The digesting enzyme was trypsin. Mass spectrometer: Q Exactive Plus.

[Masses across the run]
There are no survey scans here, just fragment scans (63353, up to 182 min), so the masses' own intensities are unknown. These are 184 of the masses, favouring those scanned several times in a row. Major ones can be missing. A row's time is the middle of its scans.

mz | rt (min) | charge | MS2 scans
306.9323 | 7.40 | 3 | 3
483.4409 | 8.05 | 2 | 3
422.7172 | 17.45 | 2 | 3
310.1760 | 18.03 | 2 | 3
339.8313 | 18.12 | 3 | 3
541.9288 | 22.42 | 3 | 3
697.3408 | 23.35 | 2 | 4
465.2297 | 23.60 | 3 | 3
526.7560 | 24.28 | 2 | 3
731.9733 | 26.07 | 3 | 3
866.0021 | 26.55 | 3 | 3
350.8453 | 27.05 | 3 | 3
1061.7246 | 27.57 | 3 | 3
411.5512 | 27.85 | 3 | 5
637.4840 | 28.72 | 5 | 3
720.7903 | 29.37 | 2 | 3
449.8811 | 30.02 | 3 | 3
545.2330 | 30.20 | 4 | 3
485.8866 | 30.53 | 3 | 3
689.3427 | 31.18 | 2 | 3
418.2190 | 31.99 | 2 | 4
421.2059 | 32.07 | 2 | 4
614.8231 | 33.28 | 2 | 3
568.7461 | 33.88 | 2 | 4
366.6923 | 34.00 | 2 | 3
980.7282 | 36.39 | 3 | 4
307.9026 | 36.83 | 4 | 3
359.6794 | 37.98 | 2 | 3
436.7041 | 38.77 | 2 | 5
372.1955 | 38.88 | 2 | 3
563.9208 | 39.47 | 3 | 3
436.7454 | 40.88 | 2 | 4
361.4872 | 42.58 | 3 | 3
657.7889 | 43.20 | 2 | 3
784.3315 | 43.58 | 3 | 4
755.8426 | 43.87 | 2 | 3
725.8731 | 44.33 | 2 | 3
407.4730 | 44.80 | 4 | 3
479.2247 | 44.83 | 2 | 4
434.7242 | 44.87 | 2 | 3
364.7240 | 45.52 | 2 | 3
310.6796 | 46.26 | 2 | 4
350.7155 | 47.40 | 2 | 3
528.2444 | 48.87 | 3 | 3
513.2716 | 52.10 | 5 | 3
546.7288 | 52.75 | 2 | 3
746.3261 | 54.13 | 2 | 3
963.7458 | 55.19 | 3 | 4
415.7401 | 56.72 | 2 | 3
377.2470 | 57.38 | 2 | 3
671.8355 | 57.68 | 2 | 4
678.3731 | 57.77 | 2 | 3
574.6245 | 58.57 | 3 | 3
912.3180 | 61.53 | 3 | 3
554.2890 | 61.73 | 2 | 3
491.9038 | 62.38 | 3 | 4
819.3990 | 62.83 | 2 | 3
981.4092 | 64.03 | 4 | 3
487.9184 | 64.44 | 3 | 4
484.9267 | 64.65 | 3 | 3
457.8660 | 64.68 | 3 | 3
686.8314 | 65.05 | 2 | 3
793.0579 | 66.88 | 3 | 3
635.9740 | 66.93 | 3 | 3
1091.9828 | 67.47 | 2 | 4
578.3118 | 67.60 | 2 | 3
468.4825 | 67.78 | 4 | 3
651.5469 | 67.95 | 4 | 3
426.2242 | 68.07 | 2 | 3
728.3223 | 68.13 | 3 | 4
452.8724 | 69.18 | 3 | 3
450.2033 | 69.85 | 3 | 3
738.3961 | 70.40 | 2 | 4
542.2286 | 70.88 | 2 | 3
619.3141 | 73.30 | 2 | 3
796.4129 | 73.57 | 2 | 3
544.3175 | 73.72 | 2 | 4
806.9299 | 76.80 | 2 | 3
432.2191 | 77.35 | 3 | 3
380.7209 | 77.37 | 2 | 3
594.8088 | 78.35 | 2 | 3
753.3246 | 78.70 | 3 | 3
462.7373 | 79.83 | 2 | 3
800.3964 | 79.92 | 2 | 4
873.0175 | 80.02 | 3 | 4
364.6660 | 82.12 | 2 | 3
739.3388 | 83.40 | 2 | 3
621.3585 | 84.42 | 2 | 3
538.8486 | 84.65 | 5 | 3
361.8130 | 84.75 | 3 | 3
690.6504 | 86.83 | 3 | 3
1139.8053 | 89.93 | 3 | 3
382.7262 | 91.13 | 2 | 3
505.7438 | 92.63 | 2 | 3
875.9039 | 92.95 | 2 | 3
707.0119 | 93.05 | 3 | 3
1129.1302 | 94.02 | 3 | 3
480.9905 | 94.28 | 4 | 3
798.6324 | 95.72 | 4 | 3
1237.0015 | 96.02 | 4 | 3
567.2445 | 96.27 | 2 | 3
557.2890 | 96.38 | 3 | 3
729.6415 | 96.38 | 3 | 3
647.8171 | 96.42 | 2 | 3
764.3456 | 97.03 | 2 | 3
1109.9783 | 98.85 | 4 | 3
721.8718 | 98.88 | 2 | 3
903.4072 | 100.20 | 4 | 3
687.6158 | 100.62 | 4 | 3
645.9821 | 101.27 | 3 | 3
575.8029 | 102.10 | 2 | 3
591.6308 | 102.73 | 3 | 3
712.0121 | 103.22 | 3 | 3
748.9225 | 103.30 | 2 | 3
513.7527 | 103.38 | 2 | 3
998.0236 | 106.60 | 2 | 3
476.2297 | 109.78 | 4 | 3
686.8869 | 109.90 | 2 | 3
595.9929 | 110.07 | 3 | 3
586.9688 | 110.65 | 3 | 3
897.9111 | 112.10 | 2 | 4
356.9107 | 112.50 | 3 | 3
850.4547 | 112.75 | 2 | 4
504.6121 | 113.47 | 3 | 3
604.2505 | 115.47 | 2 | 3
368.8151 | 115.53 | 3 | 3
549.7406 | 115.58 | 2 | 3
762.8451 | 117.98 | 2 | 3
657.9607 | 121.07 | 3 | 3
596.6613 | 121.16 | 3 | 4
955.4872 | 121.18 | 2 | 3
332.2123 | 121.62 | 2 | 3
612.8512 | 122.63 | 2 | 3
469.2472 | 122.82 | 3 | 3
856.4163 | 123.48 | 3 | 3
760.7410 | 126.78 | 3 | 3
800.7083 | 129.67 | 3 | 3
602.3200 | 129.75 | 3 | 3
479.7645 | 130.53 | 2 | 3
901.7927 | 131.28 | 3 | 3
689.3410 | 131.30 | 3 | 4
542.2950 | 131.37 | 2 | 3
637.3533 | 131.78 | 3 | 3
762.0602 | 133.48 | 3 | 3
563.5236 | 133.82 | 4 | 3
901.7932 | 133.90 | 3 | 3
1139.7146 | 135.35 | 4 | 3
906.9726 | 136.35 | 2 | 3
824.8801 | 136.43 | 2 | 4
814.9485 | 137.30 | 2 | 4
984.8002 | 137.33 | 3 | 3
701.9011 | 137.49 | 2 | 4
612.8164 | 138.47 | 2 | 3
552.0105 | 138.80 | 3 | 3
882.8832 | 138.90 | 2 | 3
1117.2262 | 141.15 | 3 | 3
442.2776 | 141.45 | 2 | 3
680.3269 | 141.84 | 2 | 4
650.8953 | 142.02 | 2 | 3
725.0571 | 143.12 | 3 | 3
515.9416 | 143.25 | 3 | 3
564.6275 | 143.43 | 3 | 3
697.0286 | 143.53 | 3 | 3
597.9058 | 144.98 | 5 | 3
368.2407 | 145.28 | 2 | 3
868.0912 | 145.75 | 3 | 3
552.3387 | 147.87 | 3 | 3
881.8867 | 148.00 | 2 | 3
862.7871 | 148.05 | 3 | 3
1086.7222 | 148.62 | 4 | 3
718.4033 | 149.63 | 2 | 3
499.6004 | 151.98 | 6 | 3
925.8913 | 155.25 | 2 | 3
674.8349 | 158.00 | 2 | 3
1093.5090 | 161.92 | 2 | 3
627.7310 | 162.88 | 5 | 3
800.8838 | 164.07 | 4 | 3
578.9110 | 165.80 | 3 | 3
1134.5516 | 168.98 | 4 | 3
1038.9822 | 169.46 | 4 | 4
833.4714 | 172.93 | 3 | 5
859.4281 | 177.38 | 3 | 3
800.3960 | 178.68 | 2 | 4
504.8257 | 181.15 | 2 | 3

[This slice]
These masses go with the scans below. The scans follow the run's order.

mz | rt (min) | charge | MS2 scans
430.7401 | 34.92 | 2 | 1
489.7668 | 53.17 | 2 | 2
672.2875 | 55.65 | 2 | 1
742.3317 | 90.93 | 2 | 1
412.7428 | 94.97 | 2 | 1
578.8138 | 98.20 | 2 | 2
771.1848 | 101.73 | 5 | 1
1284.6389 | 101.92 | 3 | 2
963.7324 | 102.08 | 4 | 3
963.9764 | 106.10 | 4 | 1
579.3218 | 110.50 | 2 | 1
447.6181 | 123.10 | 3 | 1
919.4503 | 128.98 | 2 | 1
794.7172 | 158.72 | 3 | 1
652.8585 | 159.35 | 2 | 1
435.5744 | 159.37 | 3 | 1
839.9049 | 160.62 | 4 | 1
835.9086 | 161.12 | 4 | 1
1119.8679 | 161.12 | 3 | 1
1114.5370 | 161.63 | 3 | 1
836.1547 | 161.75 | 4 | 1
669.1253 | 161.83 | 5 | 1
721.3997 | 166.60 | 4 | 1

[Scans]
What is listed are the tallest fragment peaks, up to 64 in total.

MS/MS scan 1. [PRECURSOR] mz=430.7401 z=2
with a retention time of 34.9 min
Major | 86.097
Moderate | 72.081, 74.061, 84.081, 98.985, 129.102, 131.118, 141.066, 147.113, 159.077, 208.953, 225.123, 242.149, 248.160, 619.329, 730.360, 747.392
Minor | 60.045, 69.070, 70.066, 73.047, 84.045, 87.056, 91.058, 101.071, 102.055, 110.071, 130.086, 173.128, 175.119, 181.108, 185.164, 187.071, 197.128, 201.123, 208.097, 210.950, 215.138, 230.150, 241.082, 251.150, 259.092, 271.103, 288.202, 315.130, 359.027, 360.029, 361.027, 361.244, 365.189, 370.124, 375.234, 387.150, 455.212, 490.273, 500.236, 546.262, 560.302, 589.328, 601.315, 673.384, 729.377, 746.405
Ranking:
1) LQEEITK 95%
Fragment annotation:
ion	m/z
y1 +K	147.11
y2 +T	248.16
y3 +I	361.24
y5 +EE	619.33
y6 +Q	747.39
b2 +LQ	242.15
b4 +EE	500.24
y1-H2O	129.10
y1-NH3	130.09
y2-H2O	230.15
y5-H2O	601.32
y6-H2O	729.38
y6-NH3	730.36
y6-H2O(2+)	365.19
b2-NH3	225.12
internal IT-H2O	197.13
internal IT	215.14
internal EE-H2O	241.08
internal EE	259.09
internal QEE	387.15
Imm-T	74.06
Imm-E-H2O	84.05
Imm-K-NH3	84.08
Imm-L/I	86.10
Imm-Q	101.07
Imm-E	102.06

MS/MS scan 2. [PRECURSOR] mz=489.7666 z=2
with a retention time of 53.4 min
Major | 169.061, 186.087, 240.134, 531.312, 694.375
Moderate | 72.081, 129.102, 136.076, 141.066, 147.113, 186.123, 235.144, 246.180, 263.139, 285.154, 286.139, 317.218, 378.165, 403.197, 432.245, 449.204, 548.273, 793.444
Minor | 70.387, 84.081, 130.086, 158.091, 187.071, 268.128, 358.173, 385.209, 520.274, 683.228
Ranking:
1) ANVYVDAVK 99%
Fragment annotation:
ion	m/z
y1 +K	147.11
y2 +V	246.18
y3 +A	317.22
y4 +D	432.25
y5 +V	531.31
y6 +Y	694.38
y7 +V	793.44
b2 +AN	186.09
b3 +V	285.15
y1-H2O	129.10
y1-NH3	130.09
b2-NH3	169.06
b3-NH3	268.13
a2	158.09
internal DA	187.07
internal VY-CO	235.14
internal VY	263.14
internal VDA	286.14
internal YVD	378.17
internal VDAV	385.21
internal YVDA	449.20
Imm-V	72.08
Imm-K-NH3	84.08
Imm-Y	136.08

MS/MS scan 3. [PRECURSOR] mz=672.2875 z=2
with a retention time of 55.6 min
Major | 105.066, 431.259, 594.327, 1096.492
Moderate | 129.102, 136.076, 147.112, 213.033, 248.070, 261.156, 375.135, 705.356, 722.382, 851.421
Ranking:
1) SC(cam)NMEQYGLNK 99%
Fragment annotation:
ion	m/z
y1 +K	147.11
y2 +N	261.16
y4 +GL	431.26
y5 +Y	594.33
y6 +Q	722.38
y7 +E	851.42
y9 +NM	1096.49
b2 +SC(cam)	248.07
y1-H2O	129.10
y6-NH3	705.36
internal NME	375.14
Imm-Y	136.08

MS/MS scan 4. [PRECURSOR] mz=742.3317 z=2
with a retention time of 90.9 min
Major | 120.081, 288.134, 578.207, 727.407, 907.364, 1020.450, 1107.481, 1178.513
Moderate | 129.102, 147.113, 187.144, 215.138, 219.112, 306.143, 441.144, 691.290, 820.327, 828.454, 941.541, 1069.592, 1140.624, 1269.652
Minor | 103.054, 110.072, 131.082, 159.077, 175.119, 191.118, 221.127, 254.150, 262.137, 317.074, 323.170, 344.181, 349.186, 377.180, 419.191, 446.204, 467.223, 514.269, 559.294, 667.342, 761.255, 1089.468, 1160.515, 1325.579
Ranking:
1) GTFASLSELHC(triox)DR 90%
Fragment annotation:
ion	m/z
y1 +R	175.12
y3 +C(triox)D	441.14
y4 +H	578.21
y5 +L	691.29
y6 +E	820.33
y7 +S	907.36
y8 +L	1020.45
y9 +S	1107.48
y10 +A	1178.51
y11 +F	1325.58
b2 +GT	159.08
b3 +F	306.14
b4 +A	377.18
y9-H2O	1089.47
y10-H2O	1160.52
b3-H2O	288.13
b5-H2O	446.20
b6-H2O	559.29
a2	131.08
a4	349.19
internal FA-CO	191.12
internal FA	219.11
internal SELH	467.22
Imm-H	110.07
Imm-F	120.08

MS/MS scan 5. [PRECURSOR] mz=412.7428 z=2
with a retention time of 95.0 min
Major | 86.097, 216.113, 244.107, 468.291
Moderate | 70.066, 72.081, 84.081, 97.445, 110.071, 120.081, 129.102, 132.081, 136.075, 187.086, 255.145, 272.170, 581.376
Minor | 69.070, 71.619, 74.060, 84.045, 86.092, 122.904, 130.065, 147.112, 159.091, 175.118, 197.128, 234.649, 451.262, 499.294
Ranking:
1) GWIPVPR 90%
Fragment annotation:
ion	m/z
y1 +R	175.12
y2 +P	272.17
y4 +PV	468.29
y4(2+)	234.65
y5 +I	581.38
b2 +GW	244.11
y2-NH3	255.15
y4-NH3	451.26
a2	216.11
internal PV	197.13
Imm-P	70.07
Imm-V	72.08
Imm-L/I	86.10
Imm-W	159.09

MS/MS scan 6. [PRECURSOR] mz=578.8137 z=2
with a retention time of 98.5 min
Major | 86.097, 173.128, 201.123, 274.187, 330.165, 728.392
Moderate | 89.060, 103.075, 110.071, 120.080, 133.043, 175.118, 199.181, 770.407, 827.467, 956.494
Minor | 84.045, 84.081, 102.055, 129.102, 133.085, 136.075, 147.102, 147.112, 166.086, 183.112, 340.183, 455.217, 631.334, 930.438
Ranking:
1) SLEVPLEDVR 99%
Fragment annotation:
ion	m/z
y1 +R	175.12
y2 +V	274.19
y5 +LED	631.33
y6 +P	728.39
y7 +V	827.47
y8 +E	956.49
b2 +SL	201.12
b3 +E	330.17
b2-H2O	183.11
a2	173.13
internal PLE	340.18
Imm-E-H2O	84.05
Imm-L/I	86.10
Imm-E	102.06

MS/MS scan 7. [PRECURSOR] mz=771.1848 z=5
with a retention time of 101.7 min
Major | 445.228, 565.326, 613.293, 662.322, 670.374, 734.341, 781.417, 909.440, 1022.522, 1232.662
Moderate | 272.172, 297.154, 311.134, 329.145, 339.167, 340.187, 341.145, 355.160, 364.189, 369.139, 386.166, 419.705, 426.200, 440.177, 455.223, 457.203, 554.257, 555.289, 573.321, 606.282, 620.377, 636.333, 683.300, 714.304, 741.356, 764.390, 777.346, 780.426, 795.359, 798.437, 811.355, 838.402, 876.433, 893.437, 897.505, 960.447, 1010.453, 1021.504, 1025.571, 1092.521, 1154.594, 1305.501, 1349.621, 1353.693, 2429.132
Ranking:
1) KGSPDQPQALPLPEQAQEQAQEQAQEQVQPKPLES 90%
Fragment annotation:
ion	m/z
y4	445.23
y5 +K	573.32
y6 +P	670.37
y7 +Q	798.44
y8 +V	897.51
y9 +Q	1025.57
y10 +E	1154.59
y12 +AQ	1353.69
b6	613.29
b8 +PQ	838.40
b8(2+)	419.71
b9 +A	909.44
b9(2+)	455.22
b10 +L	1022.52
b12 +PL	1232.66
y7-H2O	780.43
y7-NH3	781.42
internal PQA	297.15
internal EQA-H2O	311.13
internal EQA	329.15
internal LPE	340.19
internal PDQ	341.15
internal PEQ	355.16
internal QEQ	386.17
internal PEQA	426.20
internal EQAQ	457.20
internal PEQAQ	554.26
internal PQALPL	620.38
internal PLPEQA	636.33
internal PEQAQE	683.30

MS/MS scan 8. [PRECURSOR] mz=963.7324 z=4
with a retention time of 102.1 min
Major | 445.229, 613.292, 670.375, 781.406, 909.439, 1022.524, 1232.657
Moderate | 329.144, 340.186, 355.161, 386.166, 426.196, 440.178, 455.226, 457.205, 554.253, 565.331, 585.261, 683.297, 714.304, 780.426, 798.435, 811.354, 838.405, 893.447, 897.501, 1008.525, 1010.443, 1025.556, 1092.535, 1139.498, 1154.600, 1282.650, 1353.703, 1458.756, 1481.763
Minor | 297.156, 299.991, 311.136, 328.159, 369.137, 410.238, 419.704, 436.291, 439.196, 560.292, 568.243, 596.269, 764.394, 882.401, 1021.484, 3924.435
The same neutral mass as scan 7, at another charge and at about the same time. Shared peaks include that scan's b12, y4, y6, y7, y8, y9, y10 and y12.
Ranking:
1) KGSPDQPQALPLPEQAQEQAQEQAQEQVQPKPLES 99%
Fragment annotation:
ion	m/z
y4	445.23
y6 +PK	670.38
y7 +Q	798.44
y8 +V	897.50
y9 +Q	1025.56
y10 +E	1154.60
y11 +Q	1282.65
y12 +A	1353.70
y13 +Q	1481.76
b6	613.29
b8 +PQ	838.41
b8(2+)	419.70
b9 +A	909.44
b9(2+)	455.23
b10 +L	1022.52
b11(2+) +P	560.29
b12 +L	1232.66
b14 +PE	1458.76
b17(2+) +QAQ	893.45
y7-H2O	780.43
y7-NH3	781.41
y9-NH3	1008.53
b6-NH3	596.27
internal PQA	297.16
internal EQA-H2O	311.14
internal QAQ	328.16
internal EQA	329.14
internal LPE	340.19
internal PEQ	355.16
internal QEQ	386.17
internal PQAL	410.24
internal PEQA	426.20
internal PKPL	436.29
internal EQAQ	457.21
internal PEQAQ	554.25
internal PKPLE	565.33
internal PEQAQE	683.30

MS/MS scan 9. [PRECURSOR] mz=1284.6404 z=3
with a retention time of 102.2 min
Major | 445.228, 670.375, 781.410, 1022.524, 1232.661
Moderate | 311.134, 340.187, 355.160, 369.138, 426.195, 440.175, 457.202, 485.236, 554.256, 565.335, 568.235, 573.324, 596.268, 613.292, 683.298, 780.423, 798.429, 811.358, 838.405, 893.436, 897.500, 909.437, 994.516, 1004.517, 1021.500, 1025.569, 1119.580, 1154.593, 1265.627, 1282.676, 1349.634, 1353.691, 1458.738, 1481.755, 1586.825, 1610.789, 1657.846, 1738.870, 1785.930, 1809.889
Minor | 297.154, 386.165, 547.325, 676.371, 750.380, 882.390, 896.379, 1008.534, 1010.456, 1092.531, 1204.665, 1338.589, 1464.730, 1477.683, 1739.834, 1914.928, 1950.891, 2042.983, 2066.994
The same neutral mass as scan 8, in a different charge state and at about the same time. The peaks in common include that scan's y6, y7, y8, y9, y10, y11, y12 and y13.
Ranking:
1) KGSPDQPQALPLPEQAQEQAQEQAQEQVQPKPLES 99%
Fragment annotation:
ion	m/z
y4	445.23
y5 +K	573.32
y6 +P	670.38
y7 +Q	798.43
y8 +V	897.50
y9 +Q	1025.57
y10 +E	1154.59
y11 +Q	1282.68
y12 +A	1353.69
y13 +Q	1481.76
y14 +E	1610.79
y15 +Q	1738.87
y16 +A	1809.89
y18 +EQ	2066.99
b5	485.24
b6 +Q	613.29
b8 +PQ	838.41
b9 +A	909.44
b10 +L	1022.52
b11 +P	1119.58
b12 +L	1232.66
b14 +PE	1458.74
b15 +Q	1586.83
b16 +A	1657.85
b17 +Q	1785.93
b18 +E	1914.93
b19 +Q	2042.98
b25(2+)	1349.63
y7-H2O	780.42
y7-NH3	781.41
y9-NH3	1008.53
y11-NH3	1265.63
y13-NH3	1464.73
b6-NH3	596.27
b10-H2O	1004.52
a12	1204.67
internal PQA	297.15
internal LPE	340.19
internal PEQ	355.16
internal QEQ	386.17
internal PEQA	426.20
internal EQAQ	457.20
internal PEQAQ	554.26
internal PKPLE	565.34
internal PEQAQE	683.30

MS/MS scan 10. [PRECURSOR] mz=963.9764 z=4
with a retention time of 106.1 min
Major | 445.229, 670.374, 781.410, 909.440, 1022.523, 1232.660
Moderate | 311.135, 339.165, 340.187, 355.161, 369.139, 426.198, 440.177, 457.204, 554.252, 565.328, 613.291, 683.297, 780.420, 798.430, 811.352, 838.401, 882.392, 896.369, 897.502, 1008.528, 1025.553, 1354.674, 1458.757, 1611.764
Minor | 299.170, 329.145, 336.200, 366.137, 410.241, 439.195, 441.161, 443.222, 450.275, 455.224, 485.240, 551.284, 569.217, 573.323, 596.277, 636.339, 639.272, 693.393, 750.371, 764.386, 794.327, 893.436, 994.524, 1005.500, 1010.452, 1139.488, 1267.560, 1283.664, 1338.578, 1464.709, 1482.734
Against scan 8, the neutral mass is about 0.98 Da heavier. The peaks in common include that scan's b10, b12, b14, y4, y6, y7, y8 and y9. Shifted by that mass: scan 8's y12 to 1354.67, y13 to 1482.73.
Ranking:
1) KGSPDQPQALPLPEQAQEQAQEQAQ(deam)EQVQPKPLES 75%
2) KGSPDQPQALPLPEQAQEQAQEQAQEQ(deam)VQPKPLES 10%
3) KGSPDQPQALPLPEQAQEQAQEQ(deam)AQEQVQPKPLES 5%
Fragment annotation (first sequence):
ion	m/z
y4	445.23
y5 +K	573.32
y6 +P	670.37
y7 +Q	798.43
y8 +V	897.50
y9 +Q	1025.55
y12 +AQ(deam)E	1354.67
y13 +Q	1482.73
b5	485.24
b6 +Q	613.29
b8 +PQ	838.40
b9 +A	909.44
b9(2+)	455.22
b10 +L	1022.52
b12 +PL	1232.66
b14 +PE	1458.76
y7-H2O	780.42
y7-NH3	781.41
y9-NH3	1008.53
b10-NH3	1005.50
b11-H2O(2+)	551.28
a10	994.52
internal EQA-H2O	311.14
internal EQA	329.15
internal LPE	340.19
internal PEQ	355.16
internal PQAL	410.24
internal PEQA	426.20
internal EQAQ	457.20
internal PEQAQ	554.25
internal PEQAQE	683.30

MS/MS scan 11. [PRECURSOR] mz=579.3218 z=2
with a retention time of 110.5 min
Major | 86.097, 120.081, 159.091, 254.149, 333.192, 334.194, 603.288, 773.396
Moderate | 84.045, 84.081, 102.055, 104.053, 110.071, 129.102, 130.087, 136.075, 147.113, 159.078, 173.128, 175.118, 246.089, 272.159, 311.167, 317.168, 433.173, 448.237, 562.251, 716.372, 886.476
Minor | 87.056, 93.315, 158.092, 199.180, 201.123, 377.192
Ranking:
1) ASLIGIPEAMR 99%
Fragment annotation:
ion	m/z
y1 +R	175.12
y3 +AM	377.19
y5 +PE	603.29
y6 +I	716.37
y7 +G	773.40
y8 +I	886.48
b2 +AS	159.08
b3 +L	272.16
y1-NH3	158.09
b3-H2O	254.15
internal SL-CO	173.13
internal SL	201.12
Imm-E-H2O	84.05
Imm-L/I	86.10
Imm-E	102.06
Imm-M	104.05

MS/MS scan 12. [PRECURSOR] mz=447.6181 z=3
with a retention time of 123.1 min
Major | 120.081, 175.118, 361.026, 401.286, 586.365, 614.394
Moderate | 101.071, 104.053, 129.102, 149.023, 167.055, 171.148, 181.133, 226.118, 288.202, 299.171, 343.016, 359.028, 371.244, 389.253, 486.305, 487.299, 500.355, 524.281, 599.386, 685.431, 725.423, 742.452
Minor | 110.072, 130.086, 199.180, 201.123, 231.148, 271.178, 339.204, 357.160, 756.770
Ranking:
1) KIFPLQNVLIR 99%
Fragment annotation:
ion	m/z
y1 +R	175.12
y2 +I	288.20
y3 +L	401.29
y4 +V	500.36
y5 +N	614.39
y6 +Q	742.45
b3 +KIF	389.25
b4 +P	486.31
b5 +L	599.39
y2-NH3	271.18
y6-NH3	725.42
b3-H2O	371.24
internal PLQ	339.20
Imm-Q	101.07
Imm-F	120.08

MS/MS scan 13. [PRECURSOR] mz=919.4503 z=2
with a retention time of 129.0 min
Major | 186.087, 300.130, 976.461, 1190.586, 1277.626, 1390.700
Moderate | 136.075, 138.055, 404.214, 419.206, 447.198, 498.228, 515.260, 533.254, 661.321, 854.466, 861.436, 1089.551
Ranking:
1) ANNFLSTIDSLQEQEK as its M+1 isotope 99%
Fragment annotation:
ion	m/z
y3 +QEK	404.21
y4 +E	533.25
y5 +Q	661.32
y9	1089.55
y10 +T	1190.59
y11 +S	1277.63
y12 +L	1390.70
b2 +AN	186.09
b3 +N	300.13
b4 +F	447.20
b8	861.44
b9 +D	976.46
a4	419.21

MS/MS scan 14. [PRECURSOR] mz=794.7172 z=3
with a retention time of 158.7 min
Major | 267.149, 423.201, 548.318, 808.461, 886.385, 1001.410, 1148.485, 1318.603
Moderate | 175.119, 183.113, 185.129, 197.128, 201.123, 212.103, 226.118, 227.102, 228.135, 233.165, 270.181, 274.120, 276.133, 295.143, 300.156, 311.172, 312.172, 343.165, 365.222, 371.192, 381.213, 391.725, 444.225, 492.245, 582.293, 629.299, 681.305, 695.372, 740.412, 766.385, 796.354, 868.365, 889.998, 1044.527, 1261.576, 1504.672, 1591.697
Ranking:
1) FFQVGLVSWGLFDPC(cam)HGSSNK 99%
Fragment annotation:
ion	m/z
y5	492.25
y6 +H	629.30
y8 +PC(cam)	886.39
y9 +D	1001.41
y10 +F	1148.49
y11 +L	1261.58
y12 +G	1318.60
y13 +W	1504.67
y14 +S	1591.70
y14(2+)	796.35
b2 +FF	295.14
b3 +Q	423.20
y8-H2O	868.37
a2	267.15
internal QV	228.14
internal VGL	270.18
internal SW	274.12
internal FQ	276.13
internal SWGL	444.23

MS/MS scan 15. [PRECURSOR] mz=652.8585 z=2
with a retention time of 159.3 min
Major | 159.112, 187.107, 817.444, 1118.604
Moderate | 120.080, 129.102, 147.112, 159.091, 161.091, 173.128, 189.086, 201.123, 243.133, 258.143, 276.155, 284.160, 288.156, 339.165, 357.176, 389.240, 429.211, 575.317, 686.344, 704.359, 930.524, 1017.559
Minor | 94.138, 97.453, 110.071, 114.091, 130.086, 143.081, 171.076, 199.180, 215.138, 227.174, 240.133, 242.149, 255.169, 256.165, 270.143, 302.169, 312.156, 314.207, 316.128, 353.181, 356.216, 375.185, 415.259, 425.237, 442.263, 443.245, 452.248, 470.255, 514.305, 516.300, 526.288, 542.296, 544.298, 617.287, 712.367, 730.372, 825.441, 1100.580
Ranking:
1) SVTSILEWLEK 99%
Fragment annotation:
ion	m/z
y1 +K	147.11
y2 +E	276.16
y3 +L	389.24
y4 +W	575.32
y5 +E	704.36
y6 +L	817.44
y7 +I	930.52
y8 +S	1017.56
y9 +T	1118.60
b2 +SV	187.11
b3 +T	288.16
b4 +S	375.19
y1-H2O	129.10
y1-NH3	130.09
y2-H2O	258.14
y5-H2O	686.34
b3-H2O	270.14
b4-H2O	357.18
b5-H2O	470.26
a2	159.11
internal TS-CO	161.09
internal TS-H2O	171.08
internal VT-CO	173.13
internal TS	189.09
internal IL-CO	199.18
internal VT	201.12
internal LE-CO	215.14
internal IL	227.17
internal LE	243.13
internal TSI-H2O	284.16
internal TSI	302.17
internal SIL	314.21
internal EW	316.13
internal ILE	356.22
internal LEW	429.21
internal ILEW	542.30
Imm-W	159.09

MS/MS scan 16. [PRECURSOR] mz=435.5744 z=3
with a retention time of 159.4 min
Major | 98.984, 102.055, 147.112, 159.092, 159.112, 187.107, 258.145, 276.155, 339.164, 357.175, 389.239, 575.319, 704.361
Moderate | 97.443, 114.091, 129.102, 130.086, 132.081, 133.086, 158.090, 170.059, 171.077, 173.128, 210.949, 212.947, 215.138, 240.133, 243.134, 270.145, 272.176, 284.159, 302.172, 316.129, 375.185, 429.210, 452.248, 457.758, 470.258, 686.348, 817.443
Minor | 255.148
Same neutral mass as scan 15, in a different charge state and at about the same time. Shared peaks include that scan's b2, b4, y1, y2, y3, y4, y5 and y6.
Ranking:
1) SVTSILEWLEK 99%
Fragment annotation:
ion	m/z
y1 +K	147.11
y2 +E	276.16
y3 +L	389.24
y4 +W	575.32
y5 +E	704.36
y6 +L	817.44
b2 +SV	187.11
b4 +TS	375.19
y1-H2O	129.10
y1-NH3	130.09
y2-H2O	258.15
y5-H2O	686.35
b3-H2O	270.15
b4-H2O	357.18
b5-H2O	470.26
a2	159.11
internal LE-CO	215.14
internal LE	243.13
internal TSI-H2O	284.16
internal TSI	302.17
internal EW	316.13
internal LEW	429.21
Imm-E	102.06
Imm-W	159.09

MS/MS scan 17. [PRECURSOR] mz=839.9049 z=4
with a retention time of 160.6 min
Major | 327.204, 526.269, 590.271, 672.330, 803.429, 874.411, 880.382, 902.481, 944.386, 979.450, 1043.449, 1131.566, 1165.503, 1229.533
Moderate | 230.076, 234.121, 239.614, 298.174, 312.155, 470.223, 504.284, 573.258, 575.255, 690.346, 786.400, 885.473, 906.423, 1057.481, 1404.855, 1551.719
Ranking:
1) VLNFDTLVDNISVDPVTGDLWVGC(cam)HPNGM(ox)R 90%
Fragment annotation:
ion	m/z
y5	590.27
y8 +GC(cam)H	944.39
y9 +V	1043.45
y10 +W	1229.53
y16(2+)	906.42
b3 +VLN	327.20
b6 +FDT	690.35
b7 +L	803.43
b10 +VDN	1131.57
y5-CH4SO	526.27
y8-CH4SO	880.38
y9-CH4SO	979.45
y14-CH4SO	1551.72
b6-H2O	672.33
b7-NH3	786.40
b8-NH3	885.47
internal DN	230.08
internal PVT	298.17
internal VDP	312.16
internal PVTGD	470.22

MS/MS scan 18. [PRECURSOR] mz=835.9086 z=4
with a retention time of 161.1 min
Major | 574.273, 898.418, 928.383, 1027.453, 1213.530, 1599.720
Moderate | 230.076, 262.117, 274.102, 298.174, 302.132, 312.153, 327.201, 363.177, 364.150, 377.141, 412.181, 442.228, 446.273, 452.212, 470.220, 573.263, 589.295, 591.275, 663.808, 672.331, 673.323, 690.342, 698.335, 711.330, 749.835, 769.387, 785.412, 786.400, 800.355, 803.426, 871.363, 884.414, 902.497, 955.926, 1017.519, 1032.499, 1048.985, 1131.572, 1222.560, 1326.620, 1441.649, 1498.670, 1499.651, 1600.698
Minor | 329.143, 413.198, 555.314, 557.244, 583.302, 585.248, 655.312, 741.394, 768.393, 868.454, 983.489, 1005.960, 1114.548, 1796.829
Compared with scan 17, the neutral mass is about 15.99 Da lighter. Recurring here: that scan's b3, b6, b7 and b10. Shifted by that mass, divided by the ion's charge: scan 17's y5 to 574.27, y8 to 928.38, y9 to 1027.45, y10 to 1213.53, y16(2+) to 898.42.
Ranking:
1) VLNFDTLVDNISVDPVTGDLWVGC(cam)HPNGMR 99%
Fragment annotation:
ion	m/z
y3 +GMR	363.18
y5 +PN	574.27
y6 +H	711.33
y7 +C(cam)	871.36
y8 +G	928.38
y9 +V	1027.45
y10 +W	1213.53
y11 +L	1326.62
y11(2+)	663.81
y12 +D	1441.65
y13 +G	1498.67
y13(2+)	749.84
y14 +T	1599.72
y14(2+)	800.36
y16(2+) +PV	898.42
y17(2+) +D	955.93
y19(2+) +SV	1048.99
y24(3+)	884.41
b3 +VLN	327.20
b5 +FD	589.30
b6 +T	690.34
b7 +L	803.43
b8 +V	902.50
b9 +D	1017.52
b10 +N	1131.57
y5-NH3	557.24
b6-H2O	672.33
b6-NH3	673.32
b7-H2O	785.41
b7-NH3	786.40
b10-NH3	1114.55
internal DN	230.08
internal NF	262.12
internal TGD	274.10
internal PVT	298.17
internal SVD	302.13
internal VDP	312.15
internal VDN	329.14
internal FDT	364.15
internal NFD	377.14
internal DPVT	413.20
internal LVDN	442.23
internal PVTGD	470.22
internal PVTGDL	583.30

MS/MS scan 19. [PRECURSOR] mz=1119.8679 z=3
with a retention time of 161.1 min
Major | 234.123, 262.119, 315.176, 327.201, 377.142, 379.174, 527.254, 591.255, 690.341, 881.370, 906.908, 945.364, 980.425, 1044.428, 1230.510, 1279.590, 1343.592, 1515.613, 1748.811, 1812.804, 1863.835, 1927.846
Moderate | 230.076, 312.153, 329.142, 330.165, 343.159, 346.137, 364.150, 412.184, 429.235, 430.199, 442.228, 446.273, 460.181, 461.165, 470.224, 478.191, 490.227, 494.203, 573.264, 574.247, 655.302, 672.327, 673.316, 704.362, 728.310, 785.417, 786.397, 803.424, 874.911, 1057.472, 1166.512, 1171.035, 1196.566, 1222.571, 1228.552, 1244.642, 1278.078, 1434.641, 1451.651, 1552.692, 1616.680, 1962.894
Relative to scan 17, this peptide measures about 0.99 Da heavier. Shared peaks include that scan's b3, b6 and b7. Shifted by that mass, divided by the ion's charge: that scan's y5 to 591.26, y8 to 945.36, y9 to 1044.43, y10 to 1230.51, y16(2+) to 906.91.
Ranking:
1) VLNFDTLVDNISVDPVTGDLWVGC(cam)HPN(deam)GM(ox)R 99%
Fragment annotation:
ion	m/z
y3 +GM(ox)R	379.17
y4 +N(deam)	494.20
y5 +P	591.26
y6 +H	728.31
y8 +GC(cam)	945.36
y9 +V	1044.43
y10 +W	1230.51
y11 +L	1343.59
y14 +TGD	1616.68
y16 +PV	1812.80
y16(2+)	906.91
y17 +D	1927.85
y19(2+) +SV	1057.47
y21(2+) +NI	1171.04
y22(2+) +D	1228.55
y23(2+) +V	1278.08
b3 +VLN	327.20
b6 +FDT	690.34
b7 +L	803.42
b11	1244.64
y3-CH4SO	315.18
y5-CH4SO	527.25
y8-CH4SO	881.37
y9-CH4SO	980.43
y10-CH4SO	1166.51
y11-CH4SO	1279.59
y13-CH4SO	1451.65
y14-CH4SO	1552.69
y16-CH4SO	1748.81
y16-CH4SO(2+)	874.91
y17-CH4SO	1863.84
y18-CH4SO	1962.89
b6-H2O	672.33
b6-NH3	673.32
b7-H2O	785.42
b7-NH3	786.40
internal DN	230.08
internal NF-CO	234.12
internal NF	262.12
internal VDP	312.15
internal VDN	329.14
internal DTL	330.17
internal DNI	343.16
internal FDT-H2O	346.14
internal FDT	364.15
internal NFD	377.14
internal DTLV	429.24
internal LVDN	442.23
internal PVTGD	470.22
internal NFDT	478.19
internal LNFD	490.23

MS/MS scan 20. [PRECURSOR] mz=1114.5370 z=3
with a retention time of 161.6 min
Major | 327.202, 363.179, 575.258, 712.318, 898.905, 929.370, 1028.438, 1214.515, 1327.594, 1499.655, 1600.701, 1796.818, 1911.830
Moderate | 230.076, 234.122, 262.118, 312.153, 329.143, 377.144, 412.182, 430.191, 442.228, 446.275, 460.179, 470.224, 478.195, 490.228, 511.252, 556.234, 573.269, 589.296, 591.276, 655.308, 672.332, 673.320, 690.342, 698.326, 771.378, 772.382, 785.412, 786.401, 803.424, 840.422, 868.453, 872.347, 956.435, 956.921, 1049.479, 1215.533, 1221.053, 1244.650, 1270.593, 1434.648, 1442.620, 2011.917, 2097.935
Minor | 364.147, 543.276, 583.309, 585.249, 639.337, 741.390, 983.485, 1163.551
Compared with scan 18, the neutral mass is about 0.98 Da heavier. The peaks in common include scan 18's b3, b5, b6, b7 and y3. Moved by the same mass: that scan's y5 to 575.26, y6 to 712.32, y7 to 872.35, y8 to 929.37, y9 to 1028.44.
Ranking:
1) VLNFDTLVDNISVDPVTGDLWVGC(cam)HPN(deam)GMR 98%
Fragment annotation:
ion	m/z
y3 +GMR	363.18
y5 +PN(deam)	575.26
y6 +H	712.32
y7 +C(cam)	872.35
y8 +G	929.37
y9 +V	1028.44
y10 +W	1214.52
y11 +L	1327.59
y12 +D	1442.62
y13 +G	1499.66
y14 +T	1600.70
y16 +PV	1796.82
y16(2+)	898.91
y17 +D	1911.83
y17(2+)	956.44
y19 +SV	2097.94
y19(2+)	1049.48
y26(2+)	1434.65
b3 +VLN	327.20
b5 +FD	589.30
b6 +T	690.34
b7 +L	803.42
b11	1244.65
b6-H2O	672.33
b6-NH3	673.32
b7-H2O	785.41
b7-NH3	786.40
internal DN	230.08
internal NF-CO	234.12
internal NF	262.12
internal VDP	312.15
internal VDN	329.14
internal FDT	364.15
internal NFD	377.14
internal DNIS	430.19
internal LVDN	442.23
internal PVTGD	470.22
internal NFDT	478.20
internal LNFD	490.23
internal PVTGDL	583.31

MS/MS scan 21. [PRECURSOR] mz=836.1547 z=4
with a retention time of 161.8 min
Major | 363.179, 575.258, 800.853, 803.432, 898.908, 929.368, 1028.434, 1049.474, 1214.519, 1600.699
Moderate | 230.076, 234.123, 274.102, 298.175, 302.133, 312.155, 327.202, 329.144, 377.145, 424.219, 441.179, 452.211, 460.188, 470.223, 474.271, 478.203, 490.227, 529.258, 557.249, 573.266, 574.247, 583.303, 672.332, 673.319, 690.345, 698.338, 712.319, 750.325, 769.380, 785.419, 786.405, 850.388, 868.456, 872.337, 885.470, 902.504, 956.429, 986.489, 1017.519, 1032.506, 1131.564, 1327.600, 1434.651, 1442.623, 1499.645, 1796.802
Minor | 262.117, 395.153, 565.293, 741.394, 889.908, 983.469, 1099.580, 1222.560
Same neutral mass as scan 20, in a different charge state and at about the same time. Shared peaks include scan 20's y12, y13, y14, y16, y16(2+), y17(2+), y19(2+) and y26(2+).
Ranking:
1) VLNFDTLVDNISVDPVTGDLWVGC(cam)HPN(deam)GMR 99%
Fragment annotation:
ion	m/z
y3 +GMR	363.18
y4 +N(deam)	478.20
y5 +P	575.26
y6 +H	712.32
y7 +C(cam)	872.34
y8 +G	929.37
y9 +V	1028.43
y10 +W	1214.52
y11 +L	1327.60
y12 +D	1442.62
y13 +G	1499.65
y13(2+)	750.33
y14 +T	1600.70
y14(2+)	800.85
y15(2+) +V	850.39
y16 +P	1796.80
y16(2+)	898.91
y17(2+) +D	956.43
y19(2+) +SV	1049.47
y26(2+)	1434.65
b3 +VLN	327.20
b4 +F	474.27
b6 +DT	690.35
b7 +L	803.43
b8 +V	902.50
b9 +D	1017.52
b10 +N	1131.56
y16-H2O(2+)	889.91
b6-H2O	672.33
b6-NH3	673.32
b7-H2O	785.42
b7-NH3	786.41
b8-NH3	885.47
internal DN	230.08
internal NF-CO	234.12
internal NF	262.12
internal TGD	274.10
internal PVT	298.18
internal SVD	302.13
internal VDP	312.16
internal VDN	329.14
internal NFD	377.15
internal PVTGD	470.22
internal LNFD	490.23
internal PVTGDL	583.30

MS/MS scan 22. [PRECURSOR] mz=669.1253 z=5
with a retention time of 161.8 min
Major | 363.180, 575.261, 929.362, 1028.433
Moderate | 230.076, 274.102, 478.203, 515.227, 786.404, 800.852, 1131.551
The same neutral mass as scan 21, at another charge and at about the same time. Shared peaks include that scan's b10, y3, y4, y5, y8, y9 and y14(2+).
Ranking:
1) VLNFDTLVDNISVDPVTGDLWVGC(cam)HPN(deam)GMR 60%
Fragment annotation:
ion	m/z
y3 +GMR	363.18
y4 +N(deam)	478.20
y5 +P	575.26
y8 +GC(cam)H	929.36
y9 +V	1028.43
y14(2+)	800.85
b10	1131.55
b7-NH3	786.40
internal DN	230.08
internal TGD	274.10

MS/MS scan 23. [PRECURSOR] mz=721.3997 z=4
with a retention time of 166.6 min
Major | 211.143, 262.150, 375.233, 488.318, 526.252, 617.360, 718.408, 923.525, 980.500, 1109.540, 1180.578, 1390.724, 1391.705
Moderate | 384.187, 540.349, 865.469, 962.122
Ranking:
1) LAQKVPTANLENVLPLAEDFTEILSR as its M+1 isotope 90%
Fragment annotation:
ion	m/z
y2 +SR	262.15
y3 +L	375.23
y4 +I	488.32
y5 +E	617.36
y6 +T	718.41
y7 +F	865.47
y8 +D	980.50
y9 +E	1109.54
y10 +A	1180.58
y12 +PL	1390.72
b5	540.35
b9	923.53
internal LP	211.14
internal PTAN	384.19
internal PLAED	526.25

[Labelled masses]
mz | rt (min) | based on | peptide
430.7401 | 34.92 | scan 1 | LQEEITK
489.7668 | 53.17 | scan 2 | ANVYVDAVK
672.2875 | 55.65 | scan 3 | SC(cam)NMEQYGLNK
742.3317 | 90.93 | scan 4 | GTFASLSELHC(triox)DR
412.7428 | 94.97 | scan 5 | GWIPVPR
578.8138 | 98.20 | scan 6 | SLEVPLEDVR
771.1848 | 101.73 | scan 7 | KGSPDQPQALPLPEQAQEQAQEQAQEQVQPKPLES
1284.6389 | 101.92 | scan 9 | KGSPDQPQALPLPEQAQEQAQEQAQEQVQPKPLES
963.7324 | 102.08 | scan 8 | KGSPDQPQALPLPEQAQEQAQEQAQEQVQPKPLES
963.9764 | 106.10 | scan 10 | KGSPDQPQALPLPEQAQEQAQEQAQ(deam)EQVQPKPLES (site uncertain)
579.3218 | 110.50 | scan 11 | ASLIGIPEAMR
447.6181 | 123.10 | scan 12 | KIFPLQNVLIR
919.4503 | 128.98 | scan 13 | ANNFLSTIDSLQEQEK as its M+1 isotope
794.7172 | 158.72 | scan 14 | FFQVGLVSWGLFDPC(cam)HGSSNK
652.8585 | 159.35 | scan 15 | SVTSILEWLEK
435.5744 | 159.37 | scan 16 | SVTSILEWLEK
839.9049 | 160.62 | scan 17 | VLNFDTLVDNISVDPVTGDLWVGC(cam)HPNGM(ox)R
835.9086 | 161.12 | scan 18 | VLNFDTLVDNISVDPVTGDLWVGC(cam)HPNGMR
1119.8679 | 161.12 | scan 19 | VLNFDTLVDNISVDPVTGDLWVGC(cam)HPN(deam)GM(ox)R
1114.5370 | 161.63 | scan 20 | VLNFDTLVDNISVDPVTGDLWVGC(cam)HPN(deam)GMR
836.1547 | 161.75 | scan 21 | VLNFDTLVDNISVDPVTGDLWVGC(cam)HPN(deam)GMR
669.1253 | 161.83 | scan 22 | VLNFDTLVDNISVDPVTGDLWVGC(cam)HPN(deam)GMR (uncertain)
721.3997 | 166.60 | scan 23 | LAQKVPTANLENVLPLAEDFTEILSR as its M+1 isotope